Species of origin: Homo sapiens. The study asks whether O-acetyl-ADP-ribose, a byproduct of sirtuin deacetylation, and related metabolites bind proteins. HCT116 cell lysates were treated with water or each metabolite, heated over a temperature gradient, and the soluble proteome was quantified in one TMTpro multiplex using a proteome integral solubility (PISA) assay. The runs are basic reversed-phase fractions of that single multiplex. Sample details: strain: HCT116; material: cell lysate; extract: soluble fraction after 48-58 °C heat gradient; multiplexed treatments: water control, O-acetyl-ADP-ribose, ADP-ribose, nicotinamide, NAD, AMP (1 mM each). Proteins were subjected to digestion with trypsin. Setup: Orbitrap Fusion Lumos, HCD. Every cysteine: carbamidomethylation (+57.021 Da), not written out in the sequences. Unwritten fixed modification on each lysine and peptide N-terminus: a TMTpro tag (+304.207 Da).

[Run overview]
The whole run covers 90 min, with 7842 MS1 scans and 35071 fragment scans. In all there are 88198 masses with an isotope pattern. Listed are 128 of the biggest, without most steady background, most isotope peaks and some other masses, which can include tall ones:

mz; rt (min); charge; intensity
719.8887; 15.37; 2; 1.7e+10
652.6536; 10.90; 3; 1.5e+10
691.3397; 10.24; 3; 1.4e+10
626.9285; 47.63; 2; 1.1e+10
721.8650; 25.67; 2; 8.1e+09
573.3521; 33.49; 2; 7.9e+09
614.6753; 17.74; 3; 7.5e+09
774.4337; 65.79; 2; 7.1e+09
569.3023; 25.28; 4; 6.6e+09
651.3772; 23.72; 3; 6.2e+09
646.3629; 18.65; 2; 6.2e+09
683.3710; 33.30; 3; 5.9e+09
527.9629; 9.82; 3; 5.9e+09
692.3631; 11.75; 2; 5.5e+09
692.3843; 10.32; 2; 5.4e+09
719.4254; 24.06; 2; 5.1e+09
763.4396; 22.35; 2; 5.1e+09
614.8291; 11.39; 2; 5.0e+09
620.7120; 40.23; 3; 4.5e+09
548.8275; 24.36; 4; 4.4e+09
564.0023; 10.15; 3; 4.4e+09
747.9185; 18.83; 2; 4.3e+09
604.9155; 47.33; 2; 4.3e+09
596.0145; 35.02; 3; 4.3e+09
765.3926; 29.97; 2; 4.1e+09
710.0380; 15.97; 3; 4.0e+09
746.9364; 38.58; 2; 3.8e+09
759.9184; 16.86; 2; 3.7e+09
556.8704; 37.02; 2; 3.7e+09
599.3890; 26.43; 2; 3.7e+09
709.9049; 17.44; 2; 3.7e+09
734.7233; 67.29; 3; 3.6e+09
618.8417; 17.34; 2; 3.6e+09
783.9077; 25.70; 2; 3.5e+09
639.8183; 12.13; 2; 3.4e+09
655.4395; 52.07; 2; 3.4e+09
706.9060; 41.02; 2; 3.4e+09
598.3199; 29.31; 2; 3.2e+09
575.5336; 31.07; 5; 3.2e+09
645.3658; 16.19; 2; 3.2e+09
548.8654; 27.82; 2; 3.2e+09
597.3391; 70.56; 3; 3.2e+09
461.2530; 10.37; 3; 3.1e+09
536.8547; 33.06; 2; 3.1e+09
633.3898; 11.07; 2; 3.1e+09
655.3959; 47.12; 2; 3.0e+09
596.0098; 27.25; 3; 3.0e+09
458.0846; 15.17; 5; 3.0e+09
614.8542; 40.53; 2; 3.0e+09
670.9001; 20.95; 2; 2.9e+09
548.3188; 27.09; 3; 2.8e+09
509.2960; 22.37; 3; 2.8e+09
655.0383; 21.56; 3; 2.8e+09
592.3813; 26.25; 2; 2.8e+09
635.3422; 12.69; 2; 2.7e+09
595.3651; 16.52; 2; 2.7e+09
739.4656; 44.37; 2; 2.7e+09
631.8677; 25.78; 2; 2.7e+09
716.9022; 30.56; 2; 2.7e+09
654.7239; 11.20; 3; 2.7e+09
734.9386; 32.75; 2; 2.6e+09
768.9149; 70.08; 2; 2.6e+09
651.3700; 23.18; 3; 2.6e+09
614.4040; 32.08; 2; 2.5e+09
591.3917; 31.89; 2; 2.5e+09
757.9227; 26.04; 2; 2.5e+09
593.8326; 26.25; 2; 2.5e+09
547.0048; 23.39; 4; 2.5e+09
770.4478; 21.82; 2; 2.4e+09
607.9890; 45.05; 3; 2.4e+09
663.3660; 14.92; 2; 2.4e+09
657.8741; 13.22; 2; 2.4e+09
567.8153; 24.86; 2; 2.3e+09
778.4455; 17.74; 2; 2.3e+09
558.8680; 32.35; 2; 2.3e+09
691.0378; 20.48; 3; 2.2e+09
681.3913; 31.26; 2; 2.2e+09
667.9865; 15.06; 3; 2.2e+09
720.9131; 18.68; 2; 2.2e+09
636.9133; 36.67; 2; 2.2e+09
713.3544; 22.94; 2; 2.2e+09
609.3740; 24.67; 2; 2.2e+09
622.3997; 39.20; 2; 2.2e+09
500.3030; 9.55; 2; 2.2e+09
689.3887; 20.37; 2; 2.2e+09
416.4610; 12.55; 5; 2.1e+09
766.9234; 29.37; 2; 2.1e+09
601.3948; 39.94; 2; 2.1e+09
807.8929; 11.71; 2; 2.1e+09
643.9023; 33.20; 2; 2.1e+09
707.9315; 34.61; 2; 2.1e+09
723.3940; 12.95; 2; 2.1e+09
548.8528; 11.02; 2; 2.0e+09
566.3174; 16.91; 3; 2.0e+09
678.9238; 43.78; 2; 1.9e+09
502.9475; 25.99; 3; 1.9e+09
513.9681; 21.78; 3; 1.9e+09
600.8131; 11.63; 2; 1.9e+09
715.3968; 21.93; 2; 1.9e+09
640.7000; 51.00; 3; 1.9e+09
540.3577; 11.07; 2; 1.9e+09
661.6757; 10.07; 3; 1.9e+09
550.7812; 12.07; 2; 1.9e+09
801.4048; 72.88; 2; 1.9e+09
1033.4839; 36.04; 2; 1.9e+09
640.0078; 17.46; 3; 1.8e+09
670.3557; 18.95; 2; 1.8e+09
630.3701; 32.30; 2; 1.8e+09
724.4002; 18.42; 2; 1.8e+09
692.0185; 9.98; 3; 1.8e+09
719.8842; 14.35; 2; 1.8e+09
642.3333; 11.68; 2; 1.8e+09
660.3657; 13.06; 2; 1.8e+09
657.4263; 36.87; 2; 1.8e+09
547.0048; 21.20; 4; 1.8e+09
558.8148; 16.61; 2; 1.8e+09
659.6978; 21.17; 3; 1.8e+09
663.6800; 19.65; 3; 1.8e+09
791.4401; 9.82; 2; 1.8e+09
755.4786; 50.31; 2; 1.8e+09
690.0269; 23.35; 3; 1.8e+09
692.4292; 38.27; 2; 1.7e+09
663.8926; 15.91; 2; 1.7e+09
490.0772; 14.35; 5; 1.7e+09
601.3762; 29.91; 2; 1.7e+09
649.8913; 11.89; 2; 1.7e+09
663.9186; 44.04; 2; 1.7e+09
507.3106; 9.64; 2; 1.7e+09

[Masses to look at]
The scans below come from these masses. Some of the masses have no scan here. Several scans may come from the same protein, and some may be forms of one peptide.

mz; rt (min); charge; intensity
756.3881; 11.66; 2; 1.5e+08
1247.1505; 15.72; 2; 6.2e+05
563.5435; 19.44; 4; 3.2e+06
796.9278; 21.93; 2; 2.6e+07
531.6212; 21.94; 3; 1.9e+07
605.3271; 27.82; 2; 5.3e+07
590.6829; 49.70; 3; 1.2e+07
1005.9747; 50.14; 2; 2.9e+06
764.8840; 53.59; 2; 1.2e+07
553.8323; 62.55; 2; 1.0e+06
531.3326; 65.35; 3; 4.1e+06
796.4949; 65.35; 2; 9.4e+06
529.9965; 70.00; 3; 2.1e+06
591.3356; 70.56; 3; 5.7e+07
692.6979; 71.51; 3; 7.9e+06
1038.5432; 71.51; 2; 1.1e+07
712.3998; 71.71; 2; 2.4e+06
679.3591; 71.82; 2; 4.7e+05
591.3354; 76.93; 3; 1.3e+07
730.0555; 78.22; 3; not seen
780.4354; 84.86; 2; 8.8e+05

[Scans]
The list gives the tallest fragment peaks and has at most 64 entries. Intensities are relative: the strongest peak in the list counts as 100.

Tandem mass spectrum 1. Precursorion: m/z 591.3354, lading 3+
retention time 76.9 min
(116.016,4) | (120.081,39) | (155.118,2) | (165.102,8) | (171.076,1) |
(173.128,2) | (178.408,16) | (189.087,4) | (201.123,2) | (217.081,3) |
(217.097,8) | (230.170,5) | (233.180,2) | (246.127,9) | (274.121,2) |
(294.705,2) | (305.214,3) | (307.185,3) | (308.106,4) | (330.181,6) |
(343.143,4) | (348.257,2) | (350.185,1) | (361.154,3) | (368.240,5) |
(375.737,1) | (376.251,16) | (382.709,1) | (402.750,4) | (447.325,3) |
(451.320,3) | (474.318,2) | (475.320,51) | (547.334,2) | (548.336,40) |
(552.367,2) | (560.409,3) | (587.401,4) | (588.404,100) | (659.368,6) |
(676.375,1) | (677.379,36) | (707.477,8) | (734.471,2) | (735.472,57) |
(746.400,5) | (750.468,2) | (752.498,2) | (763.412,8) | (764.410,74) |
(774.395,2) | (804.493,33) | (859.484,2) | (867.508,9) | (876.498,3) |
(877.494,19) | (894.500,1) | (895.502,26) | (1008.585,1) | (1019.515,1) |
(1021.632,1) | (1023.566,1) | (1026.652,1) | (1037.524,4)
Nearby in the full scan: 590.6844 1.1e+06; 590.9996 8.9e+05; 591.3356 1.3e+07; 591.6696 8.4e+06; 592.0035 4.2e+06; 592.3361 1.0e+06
Top hit: AVLFCLSED(-h2o)K, fairly confident, 90%
Fragment annotation: immonium F (120.081), internal LS-CO (173.128), internal SE-CO (189.087), internal LS (201.123), internal SE (217.081), internal CL-CO (246.127), internal CL (274.121), tag ion (305.214), internal FC (308.106), internal CLS-H2O (343.143), a1 (348.257), internal CLS (361.154), b1 (376.251), y4++ (382.709), a2 (447.325), y1 (451.320), b2 (475.320), y2 (548.336), a3 (560.409), b3 (588.404), y3-H2O (659.368), y3 (677.379), a4 (707.477), b4 (735.472), y4-H2O (746.400), y4 (764.410), y5-H2O (859.484), a5 (867.508), y5 (877.494), b5 (895.502), b6 (1008.585), y6-H2O (1019.515), y6 (1037.524)

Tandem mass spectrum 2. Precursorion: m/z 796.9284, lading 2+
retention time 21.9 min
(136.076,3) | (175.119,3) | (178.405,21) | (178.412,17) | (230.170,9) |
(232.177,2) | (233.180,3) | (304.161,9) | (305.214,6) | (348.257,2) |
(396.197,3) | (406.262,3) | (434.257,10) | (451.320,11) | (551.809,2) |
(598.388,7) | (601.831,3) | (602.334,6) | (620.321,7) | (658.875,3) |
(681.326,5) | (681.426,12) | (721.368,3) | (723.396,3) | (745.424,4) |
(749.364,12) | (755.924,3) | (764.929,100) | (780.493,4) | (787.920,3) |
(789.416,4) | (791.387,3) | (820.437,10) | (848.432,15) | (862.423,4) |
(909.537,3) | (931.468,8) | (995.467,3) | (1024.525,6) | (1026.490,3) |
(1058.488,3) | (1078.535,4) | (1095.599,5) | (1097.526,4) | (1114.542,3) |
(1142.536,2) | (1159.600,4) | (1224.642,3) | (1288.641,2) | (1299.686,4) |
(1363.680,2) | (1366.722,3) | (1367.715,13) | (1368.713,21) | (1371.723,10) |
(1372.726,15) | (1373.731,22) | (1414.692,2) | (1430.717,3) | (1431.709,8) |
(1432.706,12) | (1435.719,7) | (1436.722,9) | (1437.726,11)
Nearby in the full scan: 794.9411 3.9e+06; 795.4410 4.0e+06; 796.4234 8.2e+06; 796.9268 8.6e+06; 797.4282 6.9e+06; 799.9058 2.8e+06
Top hit: EGEEVM(ox)FK, confident, 99%
Fragment annotation: tag ion (305.214), a1 (406.262), b1 (434.257), y1 (451.320), y2 (598.388), b3 (620.321), y3-CH4SO (681.426), a4 (721.368), y3 (745.424), b4 (749.364), precursor-CH4SO++ (764.929), y4-CH4SO (780.493), precursor-H2O++ (787.920), a5 (820.437), b5 (848.432), y5-CH4SO (909.537), b6-CH4SO (931.468), b6 (995.467), b7-CH4SO (1078.535), y7-CH4SO (1095.599), a7 (1114.542), b7 (1142.536), y7 (1159.600)

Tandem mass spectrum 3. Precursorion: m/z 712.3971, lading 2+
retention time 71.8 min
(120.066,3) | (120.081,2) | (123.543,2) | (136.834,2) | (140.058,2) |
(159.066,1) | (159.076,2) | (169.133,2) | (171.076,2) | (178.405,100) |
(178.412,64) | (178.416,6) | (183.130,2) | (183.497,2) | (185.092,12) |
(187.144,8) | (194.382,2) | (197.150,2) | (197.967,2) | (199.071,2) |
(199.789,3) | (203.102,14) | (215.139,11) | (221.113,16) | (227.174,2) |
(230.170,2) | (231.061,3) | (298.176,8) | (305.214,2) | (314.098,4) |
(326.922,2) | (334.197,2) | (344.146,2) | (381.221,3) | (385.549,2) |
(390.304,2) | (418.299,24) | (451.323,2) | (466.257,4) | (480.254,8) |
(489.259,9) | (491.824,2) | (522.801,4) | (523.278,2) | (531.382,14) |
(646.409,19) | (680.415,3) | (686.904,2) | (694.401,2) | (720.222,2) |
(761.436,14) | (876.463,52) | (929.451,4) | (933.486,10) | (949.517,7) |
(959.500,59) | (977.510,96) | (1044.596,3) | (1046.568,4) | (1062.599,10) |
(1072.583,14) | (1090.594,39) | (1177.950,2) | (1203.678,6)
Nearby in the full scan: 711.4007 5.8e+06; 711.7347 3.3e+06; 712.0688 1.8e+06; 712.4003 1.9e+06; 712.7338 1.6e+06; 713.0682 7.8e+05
Top hit: ILDDDTIITT, confident, 99%
Fragment annotation: y1 (120.066), internal TI-CO (187.144), y2-H2O (203.102), internal TI (215.139), y2 (221.113), internal II (227.174), internal DD (231.061), tag ion (305.214), y3 (334.197), internal LDD (344.146), a1 (390.304), b1 (418.299), b2 (531.382), b3 (646.409), b4 (761.436), b5 (876.463), a6 (949.517), b6-H2O (959.500), b6 (977.510), a7 (1062.599), b7-H2O (1072.583), b7 (1090.594), b8 (1203.678)

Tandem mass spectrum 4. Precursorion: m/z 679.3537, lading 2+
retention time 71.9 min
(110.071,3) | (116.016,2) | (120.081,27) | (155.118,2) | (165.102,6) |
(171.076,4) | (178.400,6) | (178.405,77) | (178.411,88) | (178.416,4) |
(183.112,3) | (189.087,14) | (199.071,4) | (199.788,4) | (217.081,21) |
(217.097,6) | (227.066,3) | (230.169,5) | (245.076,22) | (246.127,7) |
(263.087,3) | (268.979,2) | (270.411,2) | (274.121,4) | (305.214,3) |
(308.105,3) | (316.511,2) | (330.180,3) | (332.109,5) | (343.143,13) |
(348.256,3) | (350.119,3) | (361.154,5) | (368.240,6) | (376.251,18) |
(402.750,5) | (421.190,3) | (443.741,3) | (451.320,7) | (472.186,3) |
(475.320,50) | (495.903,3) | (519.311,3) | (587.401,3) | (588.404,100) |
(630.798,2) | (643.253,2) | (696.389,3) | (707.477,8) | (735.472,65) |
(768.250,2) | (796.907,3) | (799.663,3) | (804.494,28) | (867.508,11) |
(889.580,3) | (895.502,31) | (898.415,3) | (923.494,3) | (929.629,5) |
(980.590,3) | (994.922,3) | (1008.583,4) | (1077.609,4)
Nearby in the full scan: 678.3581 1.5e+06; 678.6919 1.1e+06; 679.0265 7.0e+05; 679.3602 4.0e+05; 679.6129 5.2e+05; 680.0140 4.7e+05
Against scan 1, the neutral mass is about 414.29 Da lighter. The peaks in common include that scan's b1, b2, b3, b4, b5 and b6. Shifted by that mass: that scan's y3 to 263.087 (y2 here), y4 to 350.119 (y3 here).
Top hit: AVLFCLSED, confident, 99%
Fragment annotation: immonium F (120.081), internal SE-CO (189.087), internal SE-H2O (199.071), internal SE (217.081), y2-H2O (245.076), internal CL-CO (246.127), y2 (263.087), internal CL (274.121), tag ion (305.214), internal FC (308.105), y3-H2O (332.109), internal CLS-H2O (343.143), a1 (348.256), y3 (350.119), internal CLS (361.154), b1 (376.251), internal LFC (421.190), b2 (475.320), b3 (588.404), a4 (707.477), b4 (735.472), a5 (867.508), b5 (895.502), a6 (980.590), b6 (1008.583), b7-H2O (1077.609)

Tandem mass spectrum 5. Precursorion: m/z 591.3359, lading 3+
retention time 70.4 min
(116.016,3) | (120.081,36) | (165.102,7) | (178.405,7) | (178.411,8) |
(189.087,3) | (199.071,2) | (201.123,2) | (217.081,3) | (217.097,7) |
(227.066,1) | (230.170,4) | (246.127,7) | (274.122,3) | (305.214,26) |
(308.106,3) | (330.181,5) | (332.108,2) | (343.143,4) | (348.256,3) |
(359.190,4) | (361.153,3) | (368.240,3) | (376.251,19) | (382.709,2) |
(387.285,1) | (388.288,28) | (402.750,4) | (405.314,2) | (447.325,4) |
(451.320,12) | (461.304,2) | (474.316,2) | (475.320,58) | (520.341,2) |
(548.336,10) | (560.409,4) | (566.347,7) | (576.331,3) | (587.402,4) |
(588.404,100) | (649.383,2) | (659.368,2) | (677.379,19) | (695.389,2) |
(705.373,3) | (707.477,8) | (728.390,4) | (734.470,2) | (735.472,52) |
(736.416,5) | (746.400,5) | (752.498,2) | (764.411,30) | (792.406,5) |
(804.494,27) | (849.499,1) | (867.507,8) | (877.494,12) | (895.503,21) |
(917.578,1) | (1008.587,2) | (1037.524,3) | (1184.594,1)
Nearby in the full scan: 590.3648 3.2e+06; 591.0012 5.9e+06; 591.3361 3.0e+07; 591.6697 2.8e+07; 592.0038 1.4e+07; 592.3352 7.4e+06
The same precursor as scan 1, but 7 min earlier. A modification may sit on another residue here, which would move the fragments between the two sites. Recurring here: scan 1's b5, b6, y1, y3, y4, y4++, y5 and y6.
Top hit: AVLFCLSE(-h2o)DK, tentative, 55% or AVLFCLS(-h2o)EDK, doubtful, 20% or AVLFCLSED(-h2o)K, doubtful, 15%
Fragment annotation, assuming the first: immonium F (120.081), internal SE(-h2o) (199.071), internal LS (201.123), internal E(-h2o)D (227.066), internal CL-CO (246.127), internal CL (274.122), tag ion (305.214), internal FC (308.106), internal CLS-H2O (343.143), a1 (348.256), internal CLS (361.153), b1 (376.251), y4++ (382.709), a2 (447.325), y1 (451.320), b2 (475.320), y2-H2O (548.336), a3 (560.409), y2 (566.347), b3 (588.404), y3-H2O (659.368), y3 (677.379), a4 (707.477), b4 (735.472), y4-H2O (746.400), y4 (764.411), a5 (867.507), y5 (877.494), b5 (895.503), b6 (1008.587), y6 (1037.524), y7 (1184.594)

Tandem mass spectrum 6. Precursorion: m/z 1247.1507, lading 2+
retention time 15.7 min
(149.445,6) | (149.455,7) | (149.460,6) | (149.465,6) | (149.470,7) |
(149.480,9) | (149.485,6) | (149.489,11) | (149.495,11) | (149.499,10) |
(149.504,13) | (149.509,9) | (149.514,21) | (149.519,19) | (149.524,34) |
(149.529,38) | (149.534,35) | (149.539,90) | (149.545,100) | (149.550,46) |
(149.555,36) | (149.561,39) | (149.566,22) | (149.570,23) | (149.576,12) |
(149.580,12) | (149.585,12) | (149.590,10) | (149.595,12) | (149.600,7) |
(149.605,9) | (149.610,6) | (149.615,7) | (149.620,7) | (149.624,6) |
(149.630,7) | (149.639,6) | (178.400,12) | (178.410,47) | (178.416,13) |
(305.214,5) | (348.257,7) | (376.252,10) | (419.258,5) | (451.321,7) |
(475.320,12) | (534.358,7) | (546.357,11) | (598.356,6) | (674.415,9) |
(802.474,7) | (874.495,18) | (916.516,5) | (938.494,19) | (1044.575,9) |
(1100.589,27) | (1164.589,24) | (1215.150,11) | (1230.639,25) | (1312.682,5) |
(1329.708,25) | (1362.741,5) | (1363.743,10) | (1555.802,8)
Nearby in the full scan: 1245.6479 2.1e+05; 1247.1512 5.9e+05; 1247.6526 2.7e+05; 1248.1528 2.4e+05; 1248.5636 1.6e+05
Top hit: AVAQQNQGEVPEPQDM(ox)K, confident, 99%
Fragment annotation: tag ion (305.214), a1 (348.257), b1 (376.252), y1 (451.321), b2 (475.320), y2-CH4SO (534.358), b3 (546.357), y2 (598.356), b4 (674.415), b5 (802.474), y5-CH4SO (874.495), b6 (916.516), y5 (938.494), b7 (1044.575), y7-CH4SO (1100.589), y7 (1164.589), precursor-CH4SO++ (1215.150), b9 (1230.639), b10-NH3 (1312.682), b10 (1329.708), b12 (1555.802)

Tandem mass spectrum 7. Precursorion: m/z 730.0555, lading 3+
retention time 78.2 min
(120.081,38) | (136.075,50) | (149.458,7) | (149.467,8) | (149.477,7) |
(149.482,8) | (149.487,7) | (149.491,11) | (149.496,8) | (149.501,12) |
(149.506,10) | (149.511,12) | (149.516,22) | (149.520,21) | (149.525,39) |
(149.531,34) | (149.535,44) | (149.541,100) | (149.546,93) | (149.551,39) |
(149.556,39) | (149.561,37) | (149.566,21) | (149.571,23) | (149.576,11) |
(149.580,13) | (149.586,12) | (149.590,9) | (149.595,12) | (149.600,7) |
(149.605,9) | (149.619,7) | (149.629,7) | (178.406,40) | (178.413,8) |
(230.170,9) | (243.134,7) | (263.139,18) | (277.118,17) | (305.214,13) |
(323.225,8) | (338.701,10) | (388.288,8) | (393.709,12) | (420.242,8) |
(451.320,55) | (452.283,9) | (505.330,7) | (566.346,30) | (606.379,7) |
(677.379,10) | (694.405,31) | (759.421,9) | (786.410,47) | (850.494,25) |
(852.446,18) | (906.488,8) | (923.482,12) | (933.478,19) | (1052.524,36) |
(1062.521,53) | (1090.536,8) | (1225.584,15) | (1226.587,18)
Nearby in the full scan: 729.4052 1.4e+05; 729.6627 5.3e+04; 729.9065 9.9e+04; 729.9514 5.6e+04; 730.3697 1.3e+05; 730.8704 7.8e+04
Top hit: FNYGFEYLGVQDK, confident, 99%
Fragment annotation: immonium F (120.081), immonium Y (136.075), tag ion (305.214), y3-H2O++ (338.701), y1 (451.320), b1 (452.283), y2 (566.346), y3-NH3 (677.379), y3 (694.405), b4 (786.410), y5 (850.494), b5 (933.478), b6 (1062.521), b7 (1225.584), b7 iso1 (1226.587)

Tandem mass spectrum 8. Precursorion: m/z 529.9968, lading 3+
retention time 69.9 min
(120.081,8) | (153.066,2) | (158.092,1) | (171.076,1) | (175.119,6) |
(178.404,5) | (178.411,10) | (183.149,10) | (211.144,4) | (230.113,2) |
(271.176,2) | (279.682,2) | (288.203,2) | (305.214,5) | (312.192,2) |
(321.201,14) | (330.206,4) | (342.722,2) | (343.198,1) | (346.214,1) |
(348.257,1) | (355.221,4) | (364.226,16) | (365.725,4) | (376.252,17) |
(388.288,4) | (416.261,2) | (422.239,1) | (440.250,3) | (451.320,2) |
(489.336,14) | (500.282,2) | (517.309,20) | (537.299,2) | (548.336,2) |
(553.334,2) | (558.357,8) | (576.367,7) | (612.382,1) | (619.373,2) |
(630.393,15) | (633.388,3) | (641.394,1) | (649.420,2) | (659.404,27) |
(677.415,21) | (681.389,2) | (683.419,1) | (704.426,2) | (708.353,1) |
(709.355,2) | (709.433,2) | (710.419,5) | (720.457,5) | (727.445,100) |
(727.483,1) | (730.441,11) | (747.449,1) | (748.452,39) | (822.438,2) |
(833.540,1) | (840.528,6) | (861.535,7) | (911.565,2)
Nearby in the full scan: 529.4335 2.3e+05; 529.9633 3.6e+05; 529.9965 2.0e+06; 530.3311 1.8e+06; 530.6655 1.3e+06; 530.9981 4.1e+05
Top hit: AISTALPLTQLR, confident, 99%
Fragment annotation: y1-NH3 (158.092), y1 (175.119), internal LP-CO (183.149), internal LP (211.144), internal TQ (230.113), y2-NH3 (271.176), y2 (288.203), tag ion (305.214), internal PLT (312.192), internal LTQ (343.198), a1 (348.257), y6-H2O++ (355.221), y6++ (364.226), b1 (376.252), y3 (416.261), internal PLTQ (440.250), b2 (489.336), y4-NH3 (500.282), y4 (517.309), internal PLTQL (553.334), b3-H2O (558.357), b3 (576.367), y5-H2O (612.382), y5 (630.393), a4 (649.420), b4-H2O (659.404), b4 (677.415), y6-H2O (709.433), y6-NH3 (710.419), a5 (720.457), y6 (727.445), b5-H2O (730.441), b5 (748.452), a6 (833.540), y7 (840.528), b6 (861.535), y8 (911.565)

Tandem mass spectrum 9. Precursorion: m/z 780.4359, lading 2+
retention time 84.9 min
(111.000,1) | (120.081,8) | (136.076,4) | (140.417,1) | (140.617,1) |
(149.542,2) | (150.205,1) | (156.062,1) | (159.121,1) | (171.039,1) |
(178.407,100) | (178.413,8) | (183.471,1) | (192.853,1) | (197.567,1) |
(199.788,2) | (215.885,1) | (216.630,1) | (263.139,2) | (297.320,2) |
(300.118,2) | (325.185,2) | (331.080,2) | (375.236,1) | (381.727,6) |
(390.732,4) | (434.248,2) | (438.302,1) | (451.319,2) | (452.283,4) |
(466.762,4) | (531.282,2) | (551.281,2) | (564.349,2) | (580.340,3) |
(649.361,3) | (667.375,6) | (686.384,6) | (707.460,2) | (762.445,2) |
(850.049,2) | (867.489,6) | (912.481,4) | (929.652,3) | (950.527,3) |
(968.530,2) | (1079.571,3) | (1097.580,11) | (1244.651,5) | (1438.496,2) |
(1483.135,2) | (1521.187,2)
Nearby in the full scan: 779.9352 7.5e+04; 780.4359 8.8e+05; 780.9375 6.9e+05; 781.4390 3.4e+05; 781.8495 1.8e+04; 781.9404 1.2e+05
Top hit: FQSISTEFLAL, confident, 99%
Fragment annotation: immonium F (120.081), b1 (452.283), b2 (580.340), b3-H2O (649.361), b3 (667.375), b4-H2O (762.445), b5 (867.489), b6-H2O (950.527), b6 (968.530), b7-H2O (1079.571), b7 (1097.580), b8 (1244.651)

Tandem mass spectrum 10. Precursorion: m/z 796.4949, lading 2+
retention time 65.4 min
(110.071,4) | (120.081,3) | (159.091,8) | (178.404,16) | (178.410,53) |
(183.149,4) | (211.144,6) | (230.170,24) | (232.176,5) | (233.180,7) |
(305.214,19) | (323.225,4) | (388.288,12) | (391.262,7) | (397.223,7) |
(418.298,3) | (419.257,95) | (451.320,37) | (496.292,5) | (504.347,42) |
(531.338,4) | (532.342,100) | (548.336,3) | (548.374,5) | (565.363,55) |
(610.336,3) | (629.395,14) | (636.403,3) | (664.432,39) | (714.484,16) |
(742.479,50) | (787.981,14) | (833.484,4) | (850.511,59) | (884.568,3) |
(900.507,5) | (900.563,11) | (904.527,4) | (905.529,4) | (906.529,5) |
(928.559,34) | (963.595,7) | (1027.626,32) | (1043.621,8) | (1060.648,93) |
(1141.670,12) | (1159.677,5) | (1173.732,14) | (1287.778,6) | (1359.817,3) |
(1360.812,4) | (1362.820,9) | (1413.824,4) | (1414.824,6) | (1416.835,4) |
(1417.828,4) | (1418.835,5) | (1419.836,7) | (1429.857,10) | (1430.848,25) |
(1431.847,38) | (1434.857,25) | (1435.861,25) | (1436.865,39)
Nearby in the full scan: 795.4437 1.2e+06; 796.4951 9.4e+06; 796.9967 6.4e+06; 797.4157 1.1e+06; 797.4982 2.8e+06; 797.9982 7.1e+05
Top hit: NLPIWVNK, confident, 99%
Fragment annotation: immonium W (159.091), internal LP-CO (183.149), internal LP (211.144), tag ion (305.214), a1 (391.262), internal PIW (397.223), b1 (419.257), y1 (451.320), internal PIWV (496.292), a2 (504.347), b2 (532.342), y2-NH3 (548.336), y2 (565.363), internal PIWVN (610.336), b3 (629.395), y3 (664.432), a4 (714.484), b4 (742.479), precursor-NH3++ (787.981), y4-NH3 (833.484), y4 (850.511), a5 (900.563), b5 (928.559), y5 (963.595), b6 (1027.626), y6-NH3 (1043.621), y6 (1060.648), b7 (1141.670), y7 (1173.732)

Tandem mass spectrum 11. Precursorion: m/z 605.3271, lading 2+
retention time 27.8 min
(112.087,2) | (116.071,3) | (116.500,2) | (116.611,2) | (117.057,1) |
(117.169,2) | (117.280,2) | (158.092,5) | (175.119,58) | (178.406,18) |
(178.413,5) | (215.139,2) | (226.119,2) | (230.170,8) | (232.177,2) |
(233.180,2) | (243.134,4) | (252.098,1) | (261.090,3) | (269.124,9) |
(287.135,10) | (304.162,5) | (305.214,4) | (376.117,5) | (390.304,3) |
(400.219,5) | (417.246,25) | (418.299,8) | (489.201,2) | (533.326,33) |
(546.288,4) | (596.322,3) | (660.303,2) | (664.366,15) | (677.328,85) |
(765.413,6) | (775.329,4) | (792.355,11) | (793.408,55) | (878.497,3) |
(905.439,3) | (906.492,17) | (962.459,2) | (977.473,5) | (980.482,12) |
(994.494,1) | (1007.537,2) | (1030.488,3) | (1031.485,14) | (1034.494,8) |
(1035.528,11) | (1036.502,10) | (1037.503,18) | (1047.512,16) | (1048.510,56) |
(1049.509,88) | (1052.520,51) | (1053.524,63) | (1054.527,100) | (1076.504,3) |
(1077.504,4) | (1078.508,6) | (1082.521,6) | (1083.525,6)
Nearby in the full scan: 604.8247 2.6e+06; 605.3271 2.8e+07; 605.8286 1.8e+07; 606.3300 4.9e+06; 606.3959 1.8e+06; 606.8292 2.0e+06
Top hit: LDMEIER, confident, 99%
Fragment annotation: immonium R-NH3 (112.087), y1-NH3 (158.092), y1 (175.119), y2-NH3 (287.135), y2 (304.162), tag ion (305.214), internal DME (376.117), a1 (390.304), y3-NH3 (400.219), y3 (417.246), b1 (418.299), internal DMEI (489.201), b2 (533.326), y4 (546.288), precursor-H2O++ (596.322), y5-NH3 (660.303), b3 (664.366), y5 (677.328), a4 (765.413), y6-NH3 (775.329), y6 (792.355), b4 (793.408), a5 (878.497), b5 (906.492), a6 (1007.537), b6 (1035.528)

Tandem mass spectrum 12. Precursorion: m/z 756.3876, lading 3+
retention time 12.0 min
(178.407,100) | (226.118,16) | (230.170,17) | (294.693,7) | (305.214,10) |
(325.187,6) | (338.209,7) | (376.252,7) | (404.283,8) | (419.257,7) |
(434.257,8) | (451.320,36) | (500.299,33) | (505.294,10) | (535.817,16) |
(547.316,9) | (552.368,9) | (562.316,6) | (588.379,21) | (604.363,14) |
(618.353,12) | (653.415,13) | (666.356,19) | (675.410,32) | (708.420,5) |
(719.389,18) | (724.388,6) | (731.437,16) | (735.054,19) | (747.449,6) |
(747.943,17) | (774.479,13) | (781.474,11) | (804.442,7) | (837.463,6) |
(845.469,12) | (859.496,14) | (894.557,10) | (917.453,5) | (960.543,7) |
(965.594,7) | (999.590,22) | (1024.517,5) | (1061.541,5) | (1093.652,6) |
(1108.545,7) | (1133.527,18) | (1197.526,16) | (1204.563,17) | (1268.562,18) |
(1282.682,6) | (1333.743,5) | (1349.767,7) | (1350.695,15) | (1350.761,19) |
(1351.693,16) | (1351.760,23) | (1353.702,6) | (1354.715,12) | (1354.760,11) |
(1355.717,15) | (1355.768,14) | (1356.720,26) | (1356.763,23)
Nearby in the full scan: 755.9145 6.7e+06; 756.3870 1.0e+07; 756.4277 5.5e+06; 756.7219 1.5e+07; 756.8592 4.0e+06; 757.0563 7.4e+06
Top hit: AEVDM(ox)DTDAPQVSHK, confident, 99%
Fragment annotation: y2++ (294.693), tag ion (305.214), internal PQV (325.187), y3++ (338.209), b1 (376.252), y1 (451.320), y6++ (500.299), b2 (505.294), y7++ (535.817), y2 (588.379), b3 (604.363), y3 (675.410), b4 (719.389), precursor-CH4SO+++ (735.054), y4 (774.479), b6-CH4SO (917.453), y6 (999.590), b8-CH4SO (1133.527), b8 (1197.526), b9-CH4SO (1204.563), b9 (1268.562)

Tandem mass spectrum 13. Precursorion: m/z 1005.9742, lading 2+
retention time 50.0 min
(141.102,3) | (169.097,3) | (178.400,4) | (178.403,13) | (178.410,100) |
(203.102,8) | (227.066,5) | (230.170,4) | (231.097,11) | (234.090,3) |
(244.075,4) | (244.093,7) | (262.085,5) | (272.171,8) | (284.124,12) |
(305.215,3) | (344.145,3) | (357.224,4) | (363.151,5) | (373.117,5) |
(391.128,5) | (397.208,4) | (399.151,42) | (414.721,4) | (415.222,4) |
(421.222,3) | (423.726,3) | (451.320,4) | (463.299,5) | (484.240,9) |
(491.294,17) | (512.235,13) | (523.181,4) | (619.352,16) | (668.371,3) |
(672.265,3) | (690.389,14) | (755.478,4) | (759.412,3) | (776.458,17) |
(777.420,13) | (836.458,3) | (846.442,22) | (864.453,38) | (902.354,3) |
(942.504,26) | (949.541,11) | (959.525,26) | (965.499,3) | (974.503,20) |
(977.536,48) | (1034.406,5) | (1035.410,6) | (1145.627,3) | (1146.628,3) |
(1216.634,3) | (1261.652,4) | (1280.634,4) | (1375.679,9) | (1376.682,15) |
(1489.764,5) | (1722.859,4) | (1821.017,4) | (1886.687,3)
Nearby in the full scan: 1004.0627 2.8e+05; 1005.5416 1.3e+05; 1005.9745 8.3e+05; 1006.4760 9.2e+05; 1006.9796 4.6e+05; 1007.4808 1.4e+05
Top hit: WQASSLPADDLCTEN, confident, 99%
Fragment annotation: y2-H2O (244.093), internal PAD (284.124), tag ion (305.215), internal DDL (344.145), y3 (363.151), internal CTE-H2O (373.117), internal CTE (391.128), internal LPAD (397.208), internal PADD (399.151), a1 (463.299), b1 (491.294), internal PADDL (512.235), y4 (523.181), b2 (619.352), internal PADDLC (672.265), b3 (690.389), b4-H2O (759.412), b4 (777.420), a5 (836.458), b5-H2O (846.442), b5 (864.453), a6 (949.541), b6-H2O (959.525), b6 (977.536), y9 (1034.406), y9 iso1 (1035.410), b8 (1145.627), b8 iso1 (1146.628), b10 (1375.679), b10 iso1 (1376.682)

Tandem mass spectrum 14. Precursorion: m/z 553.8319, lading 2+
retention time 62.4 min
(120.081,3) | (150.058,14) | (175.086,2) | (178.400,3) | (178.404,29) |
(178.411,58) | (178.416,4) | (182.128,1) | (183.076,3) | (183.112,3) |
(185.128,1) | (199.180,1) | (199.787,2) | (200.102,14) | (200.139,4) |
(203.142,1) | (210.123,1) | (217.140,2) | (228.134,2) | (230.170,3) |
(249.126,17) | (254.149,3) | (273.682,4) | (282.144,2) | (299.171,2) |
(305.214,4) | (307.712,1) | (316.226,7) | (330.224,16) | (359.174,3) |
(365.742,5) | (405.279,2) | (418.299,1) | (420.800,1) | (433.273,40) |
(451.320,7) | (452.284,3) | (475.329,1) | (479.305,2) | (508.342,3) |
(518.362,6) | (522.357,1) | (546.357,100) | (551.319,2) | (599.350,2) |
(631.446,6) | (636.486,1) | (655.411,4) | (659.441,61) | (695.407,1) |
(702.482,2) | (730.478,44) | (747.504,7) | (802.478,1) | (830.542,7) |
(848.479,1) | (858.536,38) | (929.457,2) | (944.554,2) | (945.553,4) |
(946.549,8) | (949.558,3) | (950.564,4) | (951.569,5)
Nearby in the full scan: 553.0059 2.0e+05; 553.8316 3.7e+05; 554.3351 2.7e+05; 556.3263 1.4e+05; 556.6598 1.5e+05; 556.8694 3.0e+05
Top hit: QLIAQVM, confident, 99%
Fragment annotation: y1 (150.058), internal IA (185.128), internal AQ (200.102), internal QV-CO (200.139), internal QV (228.134), y2 (249.126), internal AQV (299.171), tag ion (305.214), y3-H2O (359.174), a1 (405.279), b1 (433.273), a2 (518.362), b2 (546.357), a3 (631.446), b3 (659.441), a4 (702.482), b4 (730.478), a5 (830.542), b5 (858.536)

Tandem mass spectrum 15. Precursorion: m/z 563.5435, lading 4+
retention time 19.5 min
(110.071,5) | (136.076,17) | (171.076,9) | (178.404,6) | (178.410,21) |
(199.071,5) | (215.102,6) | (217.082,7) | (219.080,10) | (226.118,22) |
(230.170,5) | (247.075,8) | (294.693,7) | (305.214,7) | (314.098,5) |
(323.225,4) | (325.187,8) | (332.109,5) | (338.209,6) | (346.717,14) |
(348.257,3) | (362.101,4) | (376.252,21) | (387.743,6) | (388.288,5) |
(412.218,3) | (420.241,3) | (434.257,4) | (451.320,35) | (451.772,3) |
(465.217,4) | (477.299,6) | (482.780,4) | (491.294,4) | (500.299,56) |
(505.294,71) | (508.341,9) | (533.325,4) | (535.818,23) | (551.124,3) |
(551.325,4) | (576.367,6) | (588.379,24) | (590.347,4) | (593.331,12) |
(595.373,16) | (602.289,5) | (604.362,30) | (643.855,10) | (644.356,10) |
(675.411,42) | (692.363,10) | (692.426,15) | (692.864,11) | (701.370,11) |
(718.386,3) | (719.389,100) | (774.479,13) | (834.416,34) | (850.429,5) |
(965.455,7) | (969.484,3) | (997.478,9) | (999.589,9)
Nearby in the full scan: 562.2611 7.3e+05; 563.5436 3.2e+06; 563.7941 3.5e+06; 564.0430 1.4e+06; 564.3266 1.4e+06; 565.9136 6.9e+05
Relative to scan 12, this peptide measures about 16.00 Da lighter. Shared peaks include that scan's y2, y2++, y3, y3++, y4, y6, y6++ and y7++.
Top hit: AEVDMDTDAPQVSHK, confident, 99%
Fragment annotation: immonium H (110.071), internal DT-H2O (199.071), internal VD (215.102), internal DT (217.082), internal DM-CO (219.080), internal PQ (226.118), internal DM (247.075), y2++ (294.693), tag ion (305.214), internal DTD-H2O (314.098), internal PQV (325.187), internal DTD (332.109), y3++ (338.209), a1 (348.257), internal DMD (362.101), b1 (376.252), y4++ (387.743), internal PQVS (412.218), y1 (451.320), y5++ (451.772), a2 (477.299), y6-H2O++ (491.294), y6++ (500.299), b2 (505.294), y7++ (535.818), a3 (576.367), y2 (588.379), y8++ (593.331), b3 (604.362), y9++ (643.855), y9++ iso1 (644.356), y3 (675.411), y10-H2O++ (692.363), y10-H2O++ iso1 (692.864), y10++ (701.370), b4 (719.389), y4 (774.479), b5 (850.429), b6 (965.455), y6 (999.589)

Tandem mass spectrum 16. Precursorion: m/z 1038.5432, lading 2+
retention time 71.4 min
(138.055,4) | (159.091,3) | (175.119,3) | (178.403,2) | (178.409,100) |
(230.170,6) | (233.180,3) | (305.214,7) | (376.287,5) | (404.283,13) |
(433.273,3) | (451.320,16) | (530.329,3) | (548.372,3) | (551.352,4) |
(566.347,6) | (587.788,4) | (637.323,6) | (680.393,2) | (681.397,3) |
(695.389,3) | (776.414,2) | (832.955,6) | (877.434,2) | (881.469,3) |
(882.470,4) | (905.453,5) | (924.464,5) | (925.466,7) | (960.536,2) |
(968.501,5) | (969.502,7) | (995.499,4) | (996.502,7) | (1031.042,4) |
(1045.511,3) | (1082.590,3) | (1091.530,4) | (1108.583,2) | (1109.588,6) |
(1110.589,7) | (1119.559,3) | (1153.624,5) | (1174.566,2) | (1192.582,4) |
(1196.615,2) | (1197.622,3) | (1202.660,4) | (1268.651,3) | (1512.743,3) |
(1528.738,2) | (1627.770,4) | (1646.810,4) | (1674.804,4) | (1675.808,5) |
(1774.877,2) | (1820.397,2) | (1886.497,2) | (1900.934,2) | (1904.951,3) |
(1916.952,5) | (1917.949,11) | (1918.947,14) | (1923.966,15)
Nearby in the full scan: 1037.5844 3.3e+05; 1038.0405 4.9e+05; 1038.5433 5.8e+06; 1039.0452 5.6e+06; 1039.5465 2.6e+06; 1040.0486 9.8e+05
Top hit: VFEEDALSWEDK, confident, 99%
Fragment annotation: immonium W (159.091), tag ion (305.214), a1 (376.287), b1 (404.283), y1 (451.320), b2 (551.352), y2 (566.347), b3 (680.393), y3 (695.389), y4 (881.469), b5 (924.464), y5 (968.501), b6 (995.499), b7 (1108.583)

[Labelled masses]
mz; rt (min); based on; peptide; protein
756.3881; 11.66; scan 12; AEVDM(ox)DTDAPQVSHK; DYNC1H1
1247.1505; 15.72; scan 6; AVAQQNQGEVPEPQDM(ox)K; DYNC1H1
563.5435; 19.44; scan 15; AEVDMDTDAPQVSHK; DYNC1H1
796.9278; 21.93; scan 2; EGEEVM(ox)FK; DYNC1H1
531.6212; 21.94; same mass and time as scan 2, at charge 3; EGEEVM(ox)FK; DYNC1H1
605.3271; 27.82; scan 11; LDMEIER; DYNC1H1
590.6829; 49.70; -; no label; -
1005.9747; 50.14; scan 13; WQASSLPADDLCTEN; DYNC1H1
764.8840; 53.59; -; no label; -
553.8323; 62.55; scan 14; QLIAQVM; DYNC1H1
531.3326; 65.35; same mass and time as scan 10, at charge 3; NLPIWVNK; DYNC1H1
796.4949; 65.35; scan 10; NLPIWVNK; DYNC1H1
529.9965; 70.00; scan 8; AISTALPLTQLR; DYNC1H1
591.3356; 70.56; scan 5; AVLFCLSE(-h2o)DK (site uncertain); CFL1
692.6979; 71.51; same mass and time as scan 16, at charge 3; VFEEDALSWEDK; DYNC1H1
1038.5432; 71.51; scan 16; VFEEDALSWEDK; DYNC1H1
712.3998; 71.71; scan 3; ILDDDTIITT; DYNC1H1
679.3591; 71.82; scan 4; AVLFCLSED; CFL1
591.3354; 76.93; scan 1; AVLFCLSED(-h2o)K; CFL1
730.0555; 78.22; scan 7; FNYGFEYLGVQDK; DYNC1H1
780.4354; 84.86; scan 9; FQSISTEFLAL; DYNC1H1

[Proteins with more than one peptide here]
- Scans 1, 4 and 5: 2 peptides of Cofilin-1 (CFL1, P23528). These scans cover residues 35-44 of its 166 residues.
- Scans 2, 3, 6, 7, 8, 9, 10, 11, 12, 13, 14, 15 and 16: 12 peptides of Cytoplasmic dynein 1 heavy chain 1 (DYNC1H1, Q14204). These scans cover residues 490-506, 895-909, 934-948, 1515-1526, 1568-1578, 1680-1687, 1866-1878, 2047-2053, 3562-3576, 3760-3769 and 4580-4591 of its 4646 residues.